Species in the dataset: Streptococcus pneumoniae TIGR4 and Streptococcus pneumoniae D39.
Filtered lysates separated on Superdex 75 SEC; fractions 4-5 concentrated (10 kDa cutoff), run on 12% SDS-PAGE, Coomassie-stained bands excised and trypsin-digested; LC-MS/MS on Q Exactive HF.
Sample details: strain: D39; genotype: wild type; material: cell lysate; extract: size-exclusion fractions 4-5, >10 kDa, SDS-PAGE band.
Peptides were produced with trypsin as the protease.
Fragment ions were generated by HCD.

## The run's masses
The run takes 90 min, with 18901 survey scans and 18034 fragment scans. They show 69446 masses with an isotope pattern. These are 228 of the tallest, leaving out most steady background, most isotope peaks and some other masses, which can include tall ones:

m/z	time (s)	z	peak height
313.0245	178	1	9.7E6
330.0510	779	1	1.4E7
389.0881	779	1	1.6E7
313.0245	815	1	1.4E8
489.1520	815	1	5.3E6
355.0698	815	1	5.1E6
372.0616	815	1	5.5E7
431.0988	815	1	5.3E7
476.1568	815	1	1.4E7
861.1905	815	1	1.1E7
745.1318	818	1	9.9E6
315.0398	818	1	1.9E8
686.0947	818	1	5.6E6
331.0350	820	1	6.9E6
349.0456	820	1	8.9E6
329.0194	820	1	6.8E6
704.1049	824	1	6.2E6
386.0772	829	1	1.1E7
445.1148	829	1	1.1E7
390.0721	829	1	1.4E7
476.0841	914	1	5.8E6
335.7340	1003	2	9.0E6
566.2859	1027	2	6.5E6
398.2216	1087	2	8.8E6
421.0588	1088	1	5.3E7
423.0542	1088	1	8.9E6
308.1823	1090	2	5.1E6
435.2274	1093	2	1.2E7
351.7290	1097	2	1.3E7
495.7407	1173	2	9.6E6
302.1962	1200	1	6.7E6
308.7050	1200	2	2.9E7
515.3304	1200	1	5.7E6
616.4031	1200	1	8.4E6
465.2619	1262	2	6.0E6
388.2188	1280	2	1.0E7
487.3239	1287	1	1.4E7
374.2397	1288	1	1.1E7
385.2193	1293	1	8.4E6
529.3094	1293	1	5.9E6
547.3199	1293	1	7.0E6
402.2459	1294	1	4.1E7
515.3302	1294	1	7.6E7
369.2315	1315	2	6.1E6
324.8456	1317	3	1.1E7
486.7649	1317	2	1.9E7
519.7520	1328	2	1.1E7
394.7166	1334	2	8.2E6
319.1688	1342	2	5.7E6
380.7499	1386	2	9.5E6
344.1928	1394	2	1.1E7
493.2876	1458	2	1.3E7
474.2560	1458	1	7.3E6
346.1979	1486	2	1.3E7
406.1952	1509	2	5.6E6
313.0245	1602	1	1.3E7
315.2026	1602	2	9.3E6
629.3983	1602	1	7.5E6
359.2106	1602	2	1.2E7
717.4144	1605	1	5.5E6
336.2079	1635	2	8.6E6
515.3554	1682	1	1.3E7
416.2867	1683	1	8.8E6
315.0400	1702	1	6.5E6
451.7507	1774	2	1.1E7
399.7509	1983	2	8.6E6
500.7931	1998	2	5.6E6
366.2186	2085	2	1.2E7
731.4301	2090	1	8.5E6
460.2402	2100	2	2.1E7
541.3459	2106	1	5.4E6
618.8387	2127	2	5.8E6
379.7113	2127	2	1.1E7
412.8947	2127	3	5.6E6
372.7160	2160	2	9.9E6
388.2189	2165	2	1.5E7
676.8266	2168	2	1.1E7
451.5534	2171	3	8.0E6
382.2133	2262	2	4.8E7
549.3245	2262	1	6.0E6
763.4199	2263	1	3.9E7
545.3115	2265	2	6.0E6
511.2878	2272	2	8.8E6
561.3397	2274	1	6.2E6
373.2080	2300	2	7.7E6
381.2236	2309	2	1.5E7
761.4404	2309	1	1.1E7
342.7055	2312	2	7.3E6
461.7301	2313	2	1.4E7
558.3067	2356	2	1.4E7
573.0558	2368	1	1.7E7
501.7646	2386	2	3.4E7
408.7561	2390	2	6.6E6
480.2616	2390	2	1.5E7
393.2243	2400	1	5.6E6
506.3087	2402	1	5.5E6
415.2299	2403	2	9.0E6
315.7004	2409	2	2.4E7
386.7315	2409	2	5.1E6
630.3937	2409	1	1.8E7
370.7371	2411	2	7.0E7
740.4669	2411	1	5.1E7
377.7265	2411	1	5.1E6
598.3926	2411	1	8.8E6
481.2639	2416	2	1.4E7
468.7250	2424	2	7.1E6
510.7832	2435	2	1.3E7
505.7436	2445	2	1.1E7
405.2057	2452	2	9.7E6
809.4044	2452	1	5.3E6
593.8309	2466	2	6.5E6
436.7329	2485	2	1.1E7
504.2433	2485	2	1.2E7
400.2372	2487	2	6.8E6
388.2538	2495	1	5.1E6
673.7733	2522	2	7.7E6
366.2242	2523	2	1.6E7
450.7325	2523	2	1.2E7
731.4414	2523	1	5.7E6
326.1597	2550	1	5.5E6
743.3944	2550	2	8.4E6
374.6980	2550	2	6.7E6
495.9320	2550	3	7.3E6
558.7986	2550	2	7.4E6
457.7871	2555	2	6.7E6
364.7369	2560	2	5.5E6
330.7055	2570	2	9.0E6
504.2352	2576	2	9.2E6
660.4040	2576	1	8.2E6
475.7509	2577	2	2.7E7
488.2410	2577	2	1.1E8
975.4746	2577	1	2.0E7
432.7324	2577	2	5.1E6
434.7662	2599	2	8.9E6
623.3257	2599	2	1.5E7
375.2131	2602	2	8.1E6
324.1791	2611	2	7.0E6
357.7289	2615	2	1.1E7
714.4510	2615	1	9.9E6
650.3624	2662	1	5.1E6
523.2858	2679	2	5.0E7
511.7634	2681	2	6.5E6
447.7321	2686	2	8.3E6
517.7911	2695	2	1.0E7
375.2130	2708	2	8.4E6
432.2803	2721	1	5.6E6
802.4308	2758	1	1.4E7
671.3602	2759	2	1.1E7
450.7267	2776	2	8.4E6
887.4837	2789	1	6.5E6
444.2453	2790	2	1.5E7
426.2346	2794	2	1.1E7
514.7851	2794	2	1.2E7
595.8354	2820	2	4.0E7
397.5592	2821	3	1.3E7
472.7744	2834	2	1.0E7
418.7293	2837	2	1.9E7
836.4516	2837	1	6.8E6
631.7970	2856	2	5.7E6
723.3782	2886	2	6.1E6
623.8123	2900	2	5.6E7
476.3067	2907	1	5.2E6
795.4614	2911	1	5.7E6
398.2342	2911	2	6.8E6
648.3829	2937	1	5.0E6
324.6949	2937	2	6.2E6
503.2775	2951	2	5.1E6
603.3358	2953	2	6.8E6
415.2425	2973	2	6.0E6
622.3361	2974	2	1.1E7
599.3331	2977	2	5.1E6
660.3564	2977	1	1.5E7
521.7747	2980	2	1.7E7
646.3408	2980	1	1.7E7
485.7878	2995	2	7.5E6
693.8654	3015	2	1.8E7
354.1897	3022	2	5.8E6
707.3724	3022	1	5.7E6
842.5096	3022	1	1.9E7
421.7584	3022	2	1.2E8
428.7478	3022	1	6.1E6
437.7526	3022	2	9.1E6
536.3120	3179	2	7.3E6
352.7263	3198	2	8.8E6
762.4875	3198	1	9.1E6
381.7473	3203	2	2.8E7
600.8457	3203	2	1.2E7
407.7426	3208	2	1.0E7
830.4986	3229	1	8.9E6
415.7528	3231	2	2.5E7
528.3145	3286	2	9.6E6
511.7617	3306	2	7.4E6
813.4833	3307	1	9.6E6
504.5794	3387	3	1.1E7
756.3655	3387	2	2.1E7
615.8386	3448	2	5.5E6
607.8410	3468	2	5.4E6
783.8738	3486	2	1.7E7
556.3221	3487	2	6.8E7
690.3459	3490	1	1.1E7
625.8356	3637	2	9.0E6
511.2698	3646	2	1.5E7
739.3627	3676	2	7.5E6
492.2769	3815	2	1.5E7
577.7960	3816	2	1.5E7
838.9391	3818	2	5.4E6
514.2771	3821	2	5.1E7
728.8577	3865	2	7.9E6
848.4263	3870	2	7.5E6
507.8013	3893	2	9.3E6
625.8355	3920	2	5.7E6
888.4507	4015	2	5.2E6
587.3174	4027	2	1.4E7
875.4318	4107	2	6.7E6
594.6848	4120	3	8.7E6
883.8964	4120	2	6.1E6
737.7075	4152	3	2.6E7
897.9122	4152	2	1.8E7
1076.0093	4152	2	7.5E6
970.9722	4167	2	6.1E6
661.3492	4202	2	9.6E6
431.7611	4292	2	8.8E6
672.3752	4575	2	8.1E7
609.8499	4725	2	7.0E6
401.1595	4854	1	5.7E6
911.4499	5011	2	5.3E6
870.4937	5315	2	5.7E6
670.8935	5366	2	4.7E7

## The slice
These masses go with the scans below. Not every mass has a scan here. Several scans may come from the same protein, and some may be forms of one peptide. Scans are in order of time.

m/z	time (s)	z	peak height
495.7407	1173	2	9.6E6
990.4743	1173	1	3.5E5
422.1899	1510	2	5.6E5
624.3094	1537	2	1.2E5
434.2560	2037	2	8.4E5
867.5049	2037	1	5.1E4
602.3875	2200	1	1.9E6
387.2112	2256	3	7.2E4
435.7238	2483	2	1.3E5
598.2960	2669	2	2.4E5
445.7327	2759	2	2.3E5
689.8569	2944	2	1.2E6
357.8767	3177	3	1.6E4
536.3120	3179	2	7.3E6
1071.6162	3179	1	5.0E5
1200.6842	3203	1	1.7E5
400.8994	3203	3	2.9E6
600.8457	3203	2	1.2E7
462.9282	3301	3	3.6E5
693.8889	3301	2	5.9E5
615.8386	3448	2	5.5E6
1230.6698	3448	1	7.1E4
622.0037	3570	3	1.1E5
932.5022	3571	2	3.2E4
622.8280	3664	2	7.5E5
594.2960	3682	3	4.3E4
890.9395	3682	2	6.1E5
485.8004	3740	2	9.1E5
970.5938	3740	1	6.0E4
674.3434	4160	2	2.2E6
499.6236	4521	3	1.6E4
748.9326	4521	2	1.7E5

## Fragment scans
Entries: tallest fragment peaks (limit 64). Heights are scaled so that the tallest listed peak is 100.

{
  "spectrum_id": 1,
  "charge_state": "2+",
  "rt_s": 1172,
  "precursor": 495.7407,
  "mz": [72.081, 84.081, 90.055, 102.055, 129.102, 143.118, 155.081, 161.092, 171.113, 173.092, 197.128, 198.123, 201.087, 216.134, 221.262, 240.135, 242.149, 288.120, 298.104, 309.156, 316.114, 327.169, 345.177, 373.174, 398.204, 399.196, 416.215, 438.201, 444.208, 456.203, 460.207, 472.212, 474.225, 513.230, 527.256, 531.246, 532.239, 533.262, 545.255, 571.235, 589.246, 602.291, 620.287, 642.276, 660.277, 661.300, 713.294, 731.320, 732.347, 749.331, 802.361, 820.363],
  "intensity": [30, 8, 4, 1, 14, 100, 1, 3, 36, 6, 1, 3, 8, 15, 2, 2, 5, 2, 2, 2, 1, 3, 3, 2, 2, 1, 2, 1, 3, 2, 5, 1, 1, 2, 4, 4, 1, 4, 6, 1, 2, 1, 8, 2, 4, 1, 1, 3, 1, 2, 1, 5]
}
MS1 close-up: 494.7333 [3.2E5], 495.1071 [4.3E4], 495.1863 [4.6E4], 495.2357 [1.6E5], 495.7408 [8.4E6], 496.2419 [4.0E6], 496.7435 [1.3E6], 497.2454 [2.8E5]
Ranking:
1. AVAESKEDAA | 0.99
Source protein: Large ribosomal subunit protein uL10 (rplJ, Q04JZ3)
Peak assignments: 72.081 -> imm. V; 84.081 -> imm. K-NH3; 90.055 -> y1; 102.055 -> imm. E; 143.118 -> a2; 161.092 -> y2; 171.113 -> b2; 173.092 -> int AE-CO; 198.123 -> int SK-H2O; 201.087 -> int AE; 216.134 -> int SK; 242.149 -> b3; 288.120 -> int AES; 298.104 -> int EDA-H2O; 316.114 -> int EDA; 327.169 -> int ESK-H2O; 345.177 -> int ESK; 373.174 -> int KED; 416.215 -> int AESK; 444.208 -> int KEDA; 460.207 -> int SKED; 533.262 -> y5; 620.287 -> y6; 731.320 -> y7-H2O; 749.331 -> y7; 802.361 -> y8-H2O; 820.363 -> y8

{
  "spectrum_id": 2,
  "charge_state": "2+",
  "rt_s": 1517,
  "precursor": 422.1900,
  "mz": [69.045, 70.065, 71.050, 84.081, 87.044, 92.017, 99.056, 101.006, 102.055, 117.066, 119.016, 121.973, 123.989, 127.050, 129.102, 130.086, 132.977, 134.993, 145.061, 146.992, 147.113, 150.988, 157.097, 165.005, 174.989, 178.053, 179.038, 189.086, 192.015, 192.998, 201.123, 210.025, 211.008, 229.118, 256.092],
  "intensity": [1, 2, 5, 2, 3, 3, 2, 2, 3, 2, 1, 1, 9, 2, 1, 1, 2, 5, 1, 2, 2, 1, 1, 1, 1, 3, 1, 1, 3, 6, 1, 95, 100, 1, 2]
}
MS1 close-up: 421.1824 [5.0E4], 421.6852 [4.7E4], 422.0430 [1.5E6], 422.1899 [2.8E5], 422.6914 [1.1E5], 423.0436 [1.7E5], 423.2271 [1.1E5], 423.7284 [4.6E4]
Ranking: unidentified

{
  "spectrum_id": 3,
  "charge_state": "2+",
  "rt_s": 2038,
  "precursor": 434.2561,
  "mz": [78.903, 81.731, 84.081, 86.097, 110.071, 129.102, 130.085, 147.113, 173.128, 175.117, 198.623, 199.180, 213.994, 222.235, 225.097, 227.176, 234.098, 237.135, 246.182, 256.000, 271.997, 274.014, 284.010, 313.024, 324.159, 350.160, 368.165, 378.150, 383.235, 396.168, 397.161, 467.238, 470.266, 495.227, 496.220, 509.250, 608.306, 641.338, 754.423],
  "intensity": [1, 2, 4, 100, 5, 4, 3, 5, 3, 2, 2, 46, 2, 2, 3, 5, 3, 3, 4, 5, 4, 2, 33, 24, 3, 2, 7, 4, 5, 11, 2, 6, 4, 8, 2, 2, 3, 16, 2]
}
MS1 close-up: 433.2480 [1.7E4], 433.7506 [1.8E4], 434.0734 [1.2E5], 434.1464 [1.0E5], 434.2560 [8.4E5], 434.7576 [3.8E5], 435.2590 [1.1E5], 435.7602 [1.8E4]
Ranking:
1. LLGNSHVK | 0.99
Source protein: Glycosyl transferase, group 2 family protein (cps2F, A0A0H2ZPF7)
Peak assignments: 84.081 -> imm. K-NH3; 86.097 -> imm. L/I; 110.071 -> imm. H; 129.102 -> y1-H2O; 130.085 -> y1-NH3; 147.113 -> y1; 199.180 -> a2; 225.097 -> int SH; 227.176 -> b2; 237.135 -> int HV; 246.182 -> y2; 383.235 -> y3; 470.266 -> y4; 641.338 -> y6; 754.423 -> y7

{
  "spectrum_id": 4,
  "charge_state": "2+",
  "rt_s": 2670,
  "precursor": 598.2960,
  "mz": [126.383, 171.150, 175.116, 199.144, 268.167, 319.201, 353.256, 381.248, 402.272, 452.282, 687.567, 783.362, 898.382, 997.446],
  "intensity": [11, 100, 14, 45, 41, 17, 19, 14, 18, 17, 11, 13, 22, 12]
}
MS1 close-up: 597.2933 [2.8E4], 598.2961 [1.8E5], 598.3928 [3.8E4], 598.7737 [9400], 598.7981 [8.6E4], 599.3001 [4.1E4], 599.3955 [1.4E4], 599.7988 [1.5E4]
Ranking:
1. VVVDGDYEATK | 0.90
Source protein: 4-hydroxy-tetrahydrodipicolinate synthase (dapA, Q97R25)
Peak assignments: 171.150 -> a2; 199.144 -> b2; 319.201 -> y3; 783.362 -> y7; 898.382 -> y8; 997.446 -> y9

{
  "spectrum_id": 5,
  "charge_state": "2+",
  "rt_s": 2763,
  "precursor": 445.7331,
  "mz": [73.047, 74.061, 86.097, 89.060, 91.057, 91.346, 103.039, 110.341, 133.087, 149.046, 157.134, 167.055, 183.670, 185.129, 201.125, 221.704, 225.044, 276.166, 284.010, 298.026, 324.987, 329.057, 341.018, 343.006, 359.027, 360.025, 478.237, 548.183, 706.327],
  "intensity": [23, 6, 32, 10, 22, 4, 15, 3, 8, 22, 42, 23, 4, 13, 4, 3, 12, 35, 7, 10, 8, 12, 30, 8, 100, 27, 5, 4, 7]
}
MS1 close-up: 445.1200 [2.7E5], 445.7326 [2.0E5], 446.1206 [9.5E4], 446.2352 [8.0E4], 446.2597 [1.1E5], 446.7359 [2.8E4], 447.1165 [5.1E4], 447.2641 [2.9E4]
Ranking:
1. ALDLSDTR | 0.85
Source protein: NADPH-dependent FMN reductase, putative (SPD_1375, A0A0H2ZRU6)
Peak assignments: 74.061 -> imm. T; 86.097 -> imm. L/I; 157.134 -> a2; 185.129 -> b2; 276.166 -> y2; 706.327 -> y6

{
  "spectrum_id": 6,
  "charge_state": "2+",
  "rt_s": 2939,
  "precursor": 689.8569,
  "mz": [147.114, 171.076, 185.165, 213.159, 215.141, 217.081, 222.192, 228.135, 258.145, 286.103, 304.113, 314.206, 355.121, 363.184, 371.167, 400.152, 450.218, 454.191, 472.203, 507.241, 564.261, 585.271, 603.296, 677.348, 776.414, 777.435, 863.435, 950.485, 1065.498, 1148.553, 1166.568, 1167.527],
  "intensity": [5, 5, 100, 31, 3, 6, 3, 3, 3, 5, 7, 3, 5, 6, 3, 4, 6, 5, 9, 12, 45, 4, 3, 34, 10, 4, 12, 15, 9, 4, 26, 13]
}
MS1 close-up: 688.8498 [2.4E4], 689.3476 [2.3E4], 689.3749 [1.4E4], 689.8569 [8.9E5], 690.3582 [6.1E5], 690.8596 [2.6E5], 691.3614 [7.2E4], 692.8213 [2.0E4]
Ranking:
1. VITDSSVIGGSSEK | 0.99
Source protein: Glycosyl transferase, group 2 family protein (cps2F, A0A0H2ZPF7)
Peak assignments: 147.114 -> y1; 185.165 -> a2; 213.159 -> b2; 217.081 -> int TD; 228.135 -> int IGG; 258.145 -> y2-H2O; 286.103 -> int TDS-H2O; 304.113 -> int TDS; 314.206 -> b3; 363.184 -> y3; 450.218 -> y4; 507.241 -> y5; 564.261 -> y6; 603.296 -> b6; 677.348 -> y7; 776.414 -> y8; 863.435 -> y9; 950.485 -> y10; 1065.498 -> y11; 1148.553 -> y12-H2O; 1166.568 -> y12

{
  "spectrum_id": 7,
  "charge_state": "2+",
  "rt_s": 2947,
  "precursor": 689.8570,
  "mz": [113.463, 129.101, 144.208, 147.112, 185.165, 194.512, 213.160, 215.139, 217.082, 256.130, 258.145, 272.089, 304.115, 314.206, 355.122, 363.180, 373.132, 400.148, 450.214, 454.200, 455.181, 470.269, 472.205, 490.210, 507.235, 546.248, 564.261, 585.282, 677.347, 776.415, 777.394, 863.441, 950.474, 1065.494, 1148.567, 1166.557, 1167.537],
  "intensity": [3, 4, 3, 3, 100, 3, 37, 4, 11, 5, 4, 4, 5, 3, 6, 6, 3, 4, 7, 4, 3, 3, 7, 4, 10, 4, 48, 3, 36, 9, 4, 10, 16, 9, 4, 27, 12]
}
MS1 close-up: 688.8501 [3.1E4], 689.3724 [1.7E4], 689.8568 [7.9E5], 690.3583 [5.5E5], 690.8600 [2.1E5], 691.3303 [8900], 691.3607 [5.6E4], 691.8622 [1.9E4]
Same precursor as scan 6 and at about the same time. The peaks in common include that scan's y5, y6, y7, y8, y9, y10, y11 and y12.
Ranking:
1. VITDSSVIGGSSEK | 0.99
Source protein: Glycosyl transferase, group 2 family protein (cps2F, A0A0H2ZPF7)
Peak assignments: 129.101 -> y1-H2O; 147.112 -> y1; 185.165 -> a2; 213.160 -> b2; 215.139 -> int IT; 217.082 -> int TD; 258.145 -> y2-H2O; 304.115 -> int TDS; 314.206 -> b3; 363.180 -> y3; 450.214 -> y4; 490.210 -> y5-NH3; 507.235 -> y5; 546.248 -> y6-H2O; 564.261 -> y6; 585.282 -> b6-H2O; 677.347 -> y7; 776.415 -> y8; 863.441 -> y9; 950.474 -> y10; 1065.494 -> y11; 1166.557 -> y12

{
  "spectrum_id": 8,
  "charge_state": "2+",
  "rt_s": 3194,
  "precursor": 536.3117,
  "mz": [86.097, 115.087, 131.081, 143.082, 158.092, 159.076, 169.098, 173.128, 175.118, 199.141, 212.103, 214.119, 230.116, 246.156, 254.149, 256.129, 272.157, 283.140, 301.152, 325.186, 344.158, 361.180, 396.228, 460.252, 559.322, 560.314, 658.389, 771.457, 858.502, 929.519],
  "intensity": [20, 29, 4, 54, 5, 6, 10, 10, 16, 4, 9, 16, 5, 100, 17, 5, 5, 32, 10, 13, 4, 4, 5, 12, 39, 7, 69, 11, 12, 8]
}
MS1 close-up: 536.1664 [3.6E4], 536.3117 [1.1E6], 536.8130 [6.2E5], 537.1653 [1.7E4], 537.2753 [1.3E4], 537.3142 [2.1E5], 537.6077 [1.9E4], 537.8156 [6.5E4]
Ranking:
1. AAASIVVVDAR | 0.99
Source protein: Large ribosomal subunit protein uL10 (rplJ, Q04JZ3)
Peak assignments: 86.097 -> imm. L/I; 115.087 -> a2; 131.081 -> int AS-CO; 143.082 -> b2; 158.092 -> y1-NH3; 159.076 -> int AS; 175.118 -> y1; 212.103 -> int AAS-H2O; 214.119 -> b3; 230.116 -> int AAS; 246.156 -> y2; 283.140 -> b4-H2O; 301.152 -> b4; 344.158 -> y3-NH3; 361.180 -> y3; 396.228 -> b5-H2O; 460.252 -> y4; 559.322 -> y5; 658.389 -> y6; 858.502 -> y8

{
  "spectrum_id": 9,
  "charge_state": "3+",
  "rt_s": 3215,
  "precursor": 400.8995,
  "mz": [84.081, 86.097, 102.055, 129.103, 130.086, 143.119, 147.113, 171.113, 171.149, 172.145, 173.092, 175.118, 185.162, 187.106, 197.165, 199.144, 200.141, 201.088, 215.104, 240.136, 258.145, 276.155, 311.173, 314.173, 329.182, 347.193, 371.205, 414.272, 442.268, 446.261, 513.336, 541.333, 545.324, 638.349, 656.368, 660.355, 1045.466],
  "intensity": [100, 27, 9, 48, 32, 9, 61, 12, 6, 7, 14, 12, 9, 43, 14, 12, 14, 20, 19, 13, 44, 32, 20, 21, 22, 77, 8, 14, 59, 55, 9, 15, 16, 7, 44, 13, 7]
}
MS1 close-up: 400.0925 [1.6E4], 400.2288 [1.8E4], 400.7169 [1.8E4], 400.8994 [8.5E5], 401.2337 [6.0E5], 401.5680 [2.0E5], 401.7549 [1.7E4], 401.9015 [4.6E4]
Ranking:
1. KAELVDVVAEK | 0.99
Source protein: Large ribosomal subunit protein uL10 (rplJ, Q04JZ3)
Peak assignments: 84.081 -> imm. K-NH3; 86.097 -> imm. L/I; 102.055 -> imm. E; 129.103 -> y1-H2O; 130.086 -> y1-NH3; 143.119 -> int VA-CO; 147.113 -> y1; 171.113 -> int VA; 171.149 -> int VV-CO; 172.145 -> a2; 173.092 -> int AE-CO; 187.106 -> int VD-CO; 199.144 -> int VV; 200.141 -> b2; 201.088 -> int AE; 215.104 -> int VD; 258.145 -> y2-H2O; 276.155 -> y2; 311.173 -> b3-H2O; 314.173 -> int AEL; 329.182 -> b3; 347.193 -> y3; 371.205 -> y7-H2O(2+); 414.272 -> a4; 442.268 -> b4; 446.261 -> y4; 513.336 -> a5; 541.333 -> b5; 545.324 -> y5; 638.349 -> b6-H2O; 656.368 -> b6; 660.355 -> y6

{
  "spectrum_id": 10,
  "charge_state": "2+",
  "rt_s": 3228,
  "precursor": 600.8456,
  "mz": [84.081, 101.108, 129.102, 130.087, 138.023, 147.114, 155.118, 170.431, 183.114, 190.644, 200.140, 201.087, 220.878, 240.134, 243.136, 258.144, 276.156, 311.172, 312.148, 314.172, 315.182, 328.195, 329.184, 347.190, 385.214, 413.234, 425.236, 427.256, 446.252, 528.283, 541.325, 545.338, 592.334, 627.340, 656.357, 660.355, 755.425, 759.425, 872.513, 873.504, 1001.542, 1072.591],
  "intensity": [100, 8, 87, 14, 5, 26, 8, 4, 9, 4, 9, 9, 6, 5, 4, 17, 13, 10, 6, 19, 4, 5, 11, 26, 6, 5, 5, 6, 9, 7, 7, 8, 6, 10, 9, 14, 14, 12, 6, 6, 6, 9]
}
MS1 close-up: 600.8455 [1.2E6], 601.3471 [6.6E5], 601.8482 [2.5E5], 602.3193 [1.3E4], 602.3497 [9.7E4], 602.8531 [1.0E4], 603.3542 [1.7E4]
The same neutral mass as scan 9, at another charge and at about the same time. Shared peaks include scan 9's b2, b3, b5, b6, y1, y2, y3 and y6.
Ranking:
1. KAELVDVVAEK | 0.99
Source protein: Large ribosomal subunit protein uL10 (rplJ, Q04JZ3)
Peak assignments: 84.081 -> imm. K-NH3; 101.108 -> a1; 129.102 -> y1-H2O; 130.087 -> y1-NH3; 147.114 -> y1; 183.114 -> b2-NH3; 200.140 -> b2; 201.087 -> int AE; 243.136 -> int EL; 258.144 -> y2-H2O; 276.156 -> y2; 311.172 -> b3-H2O; 314.172 -> int AEL; 329.184 -> b3; 347.190 -> y3; 425.236 -> b4-NH3; 427.256 -> int LVDV; 528.283 -> y10-NH3(2+); 541.325 -> b5; 545.338 -> y5; 592.334 -> prec-NH3(2+); 656.357 -> b6; 660.355 -> y6; 755.425 -> b7; 759.425 -> y7; 872.513 -> y8; 1001.542 -> y9; 1072.591 -> y10

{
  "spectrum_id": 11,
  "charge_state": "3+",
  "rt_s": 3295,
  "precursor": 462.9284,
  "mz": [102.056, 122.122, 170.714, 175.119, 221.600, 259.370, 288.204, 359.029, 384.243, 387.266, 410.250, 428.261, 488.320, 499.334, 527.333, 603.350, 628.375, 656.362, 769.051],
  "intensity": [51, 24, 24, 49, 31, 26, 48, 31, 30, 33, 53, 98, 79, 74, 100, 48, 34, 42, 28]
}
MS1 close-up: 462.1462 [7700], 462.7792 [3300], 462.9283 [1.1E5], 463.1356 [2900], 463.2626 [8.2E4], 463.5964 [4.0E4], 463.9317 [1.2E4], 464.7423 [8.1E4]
Ranking:
1. RGLTVEQDTVLR | 0.99
Source protein: Large ribosomal subunit protein uL10 (rplJ, Q04JZ3)
Peak assignments: 102.056 -> imm. E; 175.119 -> y1; 288.204 -> y2; 387.266 -> y3; 410.250 -> b4-H2O; 428.261 -> b4; 488.320 -> y4; 499.334 -> a5; 527.333 -> b5; 603.350 -> y5; 628.375 -> a6; 656.362 -> b6

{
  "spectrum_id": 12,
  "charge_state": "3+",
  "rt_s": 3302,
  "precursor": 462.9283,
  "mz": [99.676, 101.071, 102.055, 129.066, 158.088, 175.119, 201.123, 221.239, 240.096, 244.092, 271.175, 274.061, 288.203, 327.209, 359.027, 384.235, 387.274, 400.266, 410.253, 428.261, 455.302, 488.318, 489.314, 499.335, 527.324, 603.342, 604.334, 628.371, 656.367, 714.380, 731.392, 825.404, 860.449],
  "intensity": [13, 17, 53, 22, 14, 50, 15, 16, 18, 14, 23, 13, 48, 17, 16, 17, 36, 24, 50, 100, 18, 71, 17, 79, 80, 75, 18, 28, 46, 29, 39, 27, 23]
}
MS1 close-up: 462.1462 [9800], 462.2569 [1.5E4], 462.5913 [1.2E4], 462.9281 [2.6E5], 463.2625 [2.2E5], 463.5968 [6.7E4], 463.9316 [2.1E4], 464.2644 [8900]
The same precursor as scan 11 and at about the same time. Shared peaks include that scan's b4, b5, b6, y1, y2, y3, y4 and y5.
Ranking:
1. RGLTVEQDTVLR | 0.99
Source protein: Large ribosomal subunit protein uL10 (rplJ, Q04JZ3)
Peak assignments: 101.071 -> imm. Q; 102.055 -> imm. E; 175.119 -> y1; 201.123 -> int TV; 244.092 -> int QD; 271.175 -> y2-NH3; 288.203 -> y2; 327.209 -> b3; 387.274 -> y3; 400.266 -> a4; 410.253 -> b4-H2O; 428.261 -> b4; 488.318 -> y4; 499.335 -> a5; 527.324 -> b5; 603.342 -> y5; 628.371 -> a6; 656.367 -> b6; 714.380 -> y6-NH3; 731.392 -> y6; 860.449 -> y7

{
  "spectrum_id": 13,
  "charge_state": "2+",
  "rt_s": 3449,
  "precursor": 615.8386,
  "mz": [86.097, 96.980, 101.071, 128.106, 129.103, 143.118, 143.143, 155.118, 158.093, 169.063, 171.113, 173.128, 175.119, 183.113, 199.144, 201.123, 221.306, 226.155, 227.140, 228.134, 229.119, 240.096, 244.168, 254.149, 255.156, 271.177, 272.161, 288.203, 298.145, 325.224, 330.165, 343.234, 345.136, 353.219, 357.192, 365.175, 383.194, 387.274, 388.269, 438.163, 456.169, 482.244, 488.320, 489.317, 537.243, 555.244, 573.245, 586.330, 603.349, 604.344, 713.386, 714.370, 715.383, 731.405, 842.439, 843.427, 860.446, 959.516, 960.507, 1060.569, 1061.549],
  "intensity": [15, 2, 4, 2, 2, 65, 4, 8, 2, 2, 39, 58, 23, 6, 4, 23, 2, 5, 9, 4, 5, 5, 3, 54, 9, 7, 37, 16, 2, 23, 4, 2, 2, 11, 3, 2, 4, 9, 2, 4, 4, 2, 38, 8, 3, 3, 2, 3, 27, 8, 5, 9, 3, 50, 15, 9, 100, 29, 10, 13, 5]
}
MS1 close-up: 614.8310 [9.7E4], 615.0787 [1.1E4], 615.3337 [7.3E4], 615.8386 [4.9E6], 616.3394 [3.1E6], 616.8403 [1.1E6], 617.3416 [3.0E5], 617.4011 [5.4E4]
Compared with scan 12, the neutral mass is about 156.10 Da lighter. Recurring here: that scan's y1, y2, y3, y4, y5, y6 and y7. Shifted by that mass: that scan's b3 to 171.113 (b2 here), b4 to 272.161 (b3 here).
Ranking:
1. GLTVEQDTVLR | 0.99
Source protein: Large ribosomal subunit protein uL10 (rplJ, Q04JZ3)
Peak assignments: 86.097 -> imm. L/I; 101.071 -> imm. Q; 143.118 -> a2; 158.093 -> y1-NH3; 171.113 -> b2; 173.128 -> int TV-CO; 175.119 -> y1; 183.113 -> int TV-H2O; 201.123 -> int TV; 229.119 -> int VE; 244.168 -> a3; 254.149 -> b3-H2O; 271.177 -> y2-NH3; 272.161 -> b3; 288.203 -> y2; 330.165 -> int TVE; 353.219 -> b4-H2O; 387.274 -> y3; 488.320 -> y4; 603.349 -> y5; 713.386 -> y6-H2O; 714.370 -> y6-NH3; 731.405 -> y6; 842.439 -> y7-H2O; 843.427 -> y7-NH3; 860.446 -> y7; 959.516 -> y8; 1060.569 -> y9

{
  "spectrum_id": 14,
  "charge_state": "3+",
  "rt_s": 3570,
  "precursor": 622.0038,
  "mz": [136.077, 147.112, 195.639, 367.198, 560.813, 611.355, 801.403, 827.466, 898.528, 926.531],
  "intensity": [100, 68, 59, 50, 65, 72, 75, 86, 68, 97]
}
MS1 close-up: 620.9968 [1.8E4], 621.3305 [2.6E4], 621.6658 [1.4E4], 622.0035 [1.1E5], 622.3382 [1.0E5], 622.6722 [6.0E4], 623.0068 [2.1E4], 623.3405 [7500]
Ranking:
1. LIIRDESVHGTYIGYK | 0.90
Source protein: Ribonucleoside-diphosphate reductase subunit beta (nrdF, A0A0H2ZQ78)
Peak assignments: 136.077 -> imm. Y; 147.112 -> y1; 367.198 -> y3; 560.813 -> b10(2+); 801.403 -> y7; 827.466 -> b7; 926.531 -> b8

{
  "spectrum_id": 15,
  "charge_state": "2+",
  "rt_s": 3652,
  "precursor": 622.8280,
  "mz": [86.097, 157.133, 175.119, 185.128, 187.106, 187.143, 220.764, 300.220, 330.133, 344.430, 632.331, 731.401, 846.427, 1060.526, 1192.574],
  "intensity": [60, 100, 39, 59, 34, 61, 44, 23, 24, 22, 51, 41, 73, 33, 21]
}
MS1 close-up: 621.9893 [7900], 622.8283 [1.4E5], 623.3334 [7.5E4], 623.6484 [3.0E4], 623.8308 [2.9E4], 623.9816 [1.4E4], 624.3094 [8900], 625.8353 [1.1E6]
Ranking:
1. ALDVDVTELNR | 0.99
Source protein: Glycosyl transferase, group 2 family protein (cps2F, A0A0H2ZPF7)
Peak assignments: 86.097 -> imm. L/I; 157.133 -> a2; 175.119 -> y1; 185.128 -> b2; 632.331 -> y5; 731.401 -> y6; 846.427 -> y7; 1060.526 -> y9

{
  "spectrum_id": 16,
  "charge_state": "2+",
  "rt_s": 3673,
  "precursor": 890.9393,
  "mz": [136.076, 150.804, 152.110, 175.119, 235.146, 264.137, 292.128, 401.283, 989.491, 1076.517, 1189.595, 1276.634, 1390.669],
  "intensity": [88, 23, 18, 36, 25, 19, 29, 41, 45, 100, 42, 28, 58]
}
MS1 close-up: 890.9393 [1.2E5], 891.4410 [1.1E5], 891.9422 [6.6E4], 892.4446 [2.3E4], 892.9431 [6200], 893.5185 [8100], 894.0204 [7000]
Ranking:
1. VYQNSLSNEETDIIR | 0.99
Source protein: Glycosyl transferase, group 2 family protein (cps2F, A0A0H2ZPF7)
Peak assignments: 136.076 -> imm. Y; 175.119 -> y1; 235.146 -> a2; 292.128 -> int YQ; 401.283 -> y3; 989.491 -> y8; 1076.517 -> y9; 1189.595 -> y10; 1276.634 -> y11; 1390.669 -> y12

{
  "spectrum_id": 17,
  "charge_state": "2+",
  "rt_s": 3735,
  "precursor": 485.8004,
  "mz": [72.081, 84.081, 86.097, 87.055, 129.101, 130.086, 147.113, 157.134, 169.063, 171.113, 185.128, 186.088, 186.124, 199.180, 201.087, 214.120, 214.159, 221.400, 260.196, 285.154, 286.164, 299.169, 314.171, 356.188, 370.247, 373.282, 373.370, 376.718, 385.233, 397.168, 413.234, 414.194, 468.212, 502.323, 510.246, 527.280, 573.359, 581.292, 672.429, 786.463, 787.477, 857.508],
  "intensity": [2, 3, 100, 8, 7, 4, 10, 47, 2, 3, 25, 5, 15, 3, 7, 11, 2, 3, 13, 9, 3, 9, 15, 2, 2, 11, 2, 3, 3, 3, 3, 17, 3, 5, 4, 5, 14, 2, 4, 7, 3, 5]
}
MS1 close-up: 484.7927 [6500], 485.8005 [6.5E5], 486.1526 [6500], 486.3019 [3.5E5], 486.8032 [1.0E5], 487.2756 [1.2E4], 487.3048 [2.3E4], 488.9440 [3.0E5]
Ranking:
1. LANVAEIIK | 0.99
Source protein: Ribonucleoside-diphosphate reductase subunit beta (nrdF, A0A0H2ZQ78)
Peak assignments: 72.081 -> imm. V; 84.081 -> imm. K-NH3; 86.097 -> imm. L/I; 87.055 -> imm. N; 129.101 -> y1-H2O; 130.086 -> y1-NH3; 147.113 -> y1; 157.134 -> a2; 171.113 -> int VA; 185.128 -> b2; 186.088 -> int AN; 186.124 -> int NV-CO; 201.087 -> int AE; 214.120 -> int NV; 260.196 -> y2; 285.154 -> int ANV; 299.169 -> b3; 314.171 -> int AEI; 373.282 -> y3; 414.194 -> int NVAE; 502.323 -> y4; 573.359 -> y5; 581.292 -> b6-NH3; 672.429 -> y6; 786.463 -> y7; 857.508 -> y8

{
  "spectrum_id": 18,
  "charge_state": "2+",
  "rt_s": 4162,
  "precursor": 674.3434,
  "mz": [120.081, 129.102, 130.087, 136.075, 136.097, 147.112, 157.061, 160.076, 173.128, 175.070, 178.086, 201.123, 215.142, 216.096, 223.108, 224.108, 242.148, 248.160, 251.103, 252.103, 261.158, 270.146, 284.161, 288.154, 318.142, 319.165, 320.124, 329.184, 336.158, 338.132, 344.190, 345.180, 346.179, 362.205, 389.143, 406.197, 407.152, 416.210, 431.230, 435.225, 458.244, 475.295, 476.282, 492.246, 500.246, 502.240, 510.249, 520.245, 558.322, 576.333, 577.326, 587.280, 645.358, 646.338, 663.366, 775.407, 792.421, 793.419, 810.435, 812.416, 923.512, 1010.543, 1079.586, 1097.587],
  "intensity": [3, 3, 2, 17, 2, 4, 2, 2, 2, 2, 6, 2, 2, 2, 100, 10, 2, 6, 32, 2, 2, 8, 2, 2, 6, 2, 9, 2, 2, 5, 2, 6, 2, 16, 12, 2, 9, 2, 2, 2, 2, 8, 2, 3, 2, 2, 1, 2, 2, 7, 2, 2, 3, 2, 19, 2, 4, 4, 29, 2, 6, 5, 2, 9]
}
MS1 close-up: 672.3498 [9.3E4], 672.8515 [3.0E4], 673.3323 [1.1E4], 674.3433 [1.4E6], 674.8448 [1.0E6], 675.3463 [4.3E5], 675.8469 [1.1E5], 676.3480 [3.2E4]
Ranking:
1. SYSSIFSTLNTK | 0.99
Source protein: Ribonucleoside-diphosphate reductase subunit beta (nrdF, A0A0H2ZQ78)
Peak assignments: 120.081 -> imm. F; 129.102 -> y1-H2O; 130.087 -> y1-NH3; 136.075 -> imm. Y; 147.112 -> y1; 157.061 -> int SS-H2O; 173.128 -> int SI-CO; 175.070 -> int SS; 201.123 -> int SI; 216.096 -> int NT; 223.108 -> a2; 248.160 -> y2; 251.103 -> b2; 261.158 -> int IF; 270.146 -> int SSI-H2O; 288.154 -> int SSI; 320.124 -> b3-H2O; 329.184 -> int TLN; 338.132 -> b3; 344.190 -> y3-H2O; 345.180 -> y3-NH3; 362.205 -> y3; 407.152 -> b4-H2O; 416.210 -> int STLN; 435.225 -> int SSIF; 475.295 -> y4; 520.245 -> b5-H2O; 558.322 -> y5-H2O; 576.333 -> y5; 645.358 -> y6-H2O; 646.338 -> y6-NH3; 663.366 -> y6; 792.421 -> y7-H2O; 793.419 -> y7-NH3; 810.435 -> y7; 923.512 -> y8; 1010.543 -> y9; 1079.586 -> y10-H2O; 1097.587 -> y10

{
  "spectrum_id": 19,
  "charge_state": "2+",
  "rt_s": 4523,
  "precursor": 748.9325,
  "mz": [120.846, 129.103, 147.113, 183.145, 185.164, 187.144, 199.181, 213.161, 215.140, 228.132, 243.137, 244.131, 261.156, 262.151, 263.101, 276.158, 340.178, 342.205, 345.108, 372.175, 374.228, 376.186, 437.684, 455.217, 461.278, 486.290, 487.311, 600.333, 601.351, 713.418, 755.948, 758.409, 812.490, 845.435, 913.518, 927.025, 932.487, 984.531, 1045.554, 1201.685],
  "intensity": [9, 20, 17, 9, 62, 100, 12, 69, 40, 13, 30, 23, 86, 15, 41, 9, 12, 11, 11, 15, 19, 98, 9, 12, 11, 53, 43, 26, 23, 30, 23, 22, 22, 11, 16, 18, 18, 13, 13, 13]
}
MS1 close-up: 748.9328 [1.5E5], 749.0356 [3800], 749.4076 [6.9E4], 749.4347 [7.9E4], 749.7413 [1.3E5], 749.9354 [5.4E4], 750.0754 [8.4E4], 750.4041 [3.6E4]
Ranking:
1. LVLEETVLNPLEK | 0.99
Source protein: NADPH-dependent FMN reductase, putative (SPD_1375, A0A0H2ZRU6)
Peak assignments: 129.103 -> y1-H2O; 147.113 -> y1; 185.164 -> a2; 213.161 -> b2; 276.158 -> y2; 342.205 -> int VLE; 372.175 -> int LEE; 486.290 -> y4; 600.333 -> y5; 713.418 -> y6; 812.490 -> y7; 913.518 -> y8

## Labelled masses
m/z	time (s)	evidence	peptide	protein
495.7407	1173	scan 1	AVAESKEDAA	rplJ
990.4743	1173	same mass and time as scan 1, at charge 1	AVAESKEDAA	rplJ
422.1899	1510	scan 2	unknown	-
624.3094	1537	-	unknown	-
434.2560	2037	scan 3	LLGNSHVK	cps2F
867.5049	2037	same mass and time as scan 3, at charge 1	LLGNSHVK	cps2F
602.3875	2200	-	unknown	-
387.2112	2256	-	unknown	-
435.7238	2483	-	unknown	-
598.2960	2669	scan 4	VVVDGDYEATK	dapA
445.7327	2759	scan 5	ALDLSDTR	NADPH-dependent FMN reductase, putative (A0A0H2ZRU6)
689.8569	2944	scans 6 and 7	VITDSSVIGGSSEK	cps2F
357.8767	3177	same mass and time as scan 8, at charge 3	AAASIVVVDAR	rplJ
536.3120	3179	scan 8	AAASIVVVDAR	rplJ
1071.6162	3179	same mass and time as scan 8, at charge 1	AAASIVVVDAR	rplJ
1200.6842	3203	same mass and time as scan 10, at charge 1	KAELVDVVAEK	rplJ
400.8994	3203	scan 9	KAELVDVVAEK	rplJ
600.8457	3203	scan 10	KAELVDVVAEK	rplJ
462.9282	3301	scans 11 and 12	RGLTVEQDTVLR	rplJ
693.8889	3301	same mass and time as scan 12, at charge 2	RGLTVEQDTVLR	rplJ
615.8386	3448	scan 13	GLTVEQDTVLR	rplJ
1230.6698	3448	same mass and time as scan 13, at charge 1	GLTVEQDTVLR	rplJ
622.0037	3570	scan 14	LIIRDESVHGTYIGYK	nrdF
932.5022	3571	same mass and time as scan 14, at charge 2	LIIRDESVHGTYIGYK	nrdF
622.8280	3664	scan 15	ALDVDVTELNR	cps2F
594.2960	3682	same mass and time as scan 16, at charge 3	VYQNSLSNEETDIIR	cps2F
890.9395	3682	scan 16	VYQNSLSNEETDIIR	cps2F
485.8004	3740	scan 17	LANVAEIIK	nrdF
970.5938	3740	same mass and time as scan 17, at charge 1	LANVAEIIK	nrdF
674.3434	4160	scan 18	SYSSIFSTLNTK	nrdF
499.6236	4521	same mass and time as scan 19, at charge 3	LVLEETVLNPLEK	NADPH-dependent FMN reductase, putative (A0A0H2ZRU6)
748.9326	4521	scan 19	LVLEETVLNPLEK	NADPH-dependent FMN reductase, putative (A0A0H2ZRU6)

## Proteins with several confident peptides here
- Scans 1, 8, 9, 10, 11, 12 and 13: 5 peptides of Large ribosomal subunit protein uL10 (rplJ, Q04JZ3). These scans cover residues 9-19, 22-43 and 157-166 of its 166 residues.
- Scans 3, 6, 7, 15 and 16: 4 peptides of Glycosyl transferase, group 2 family protein (cps2F, A0A0H2ZPF7). These scans cover residues 64-77, 151-161, 240-247 and 263-277 of its 314 residues.
- Scans 5 and 19: 2 peptides of NADPH-dependent FMN reductase, putative (SPD_1375, A0A0H2ZRU6). These scans cover residues 96-103 and 160-172 of its 182 residues.
- Scans 14, 17 and 18: 3 peptides of Ribonucleoside-diphosphate reductase subunit beta (nrdF, A0A0H2ZQ78). These scans cover residues 103-114 and 177-201 of its 320 residues.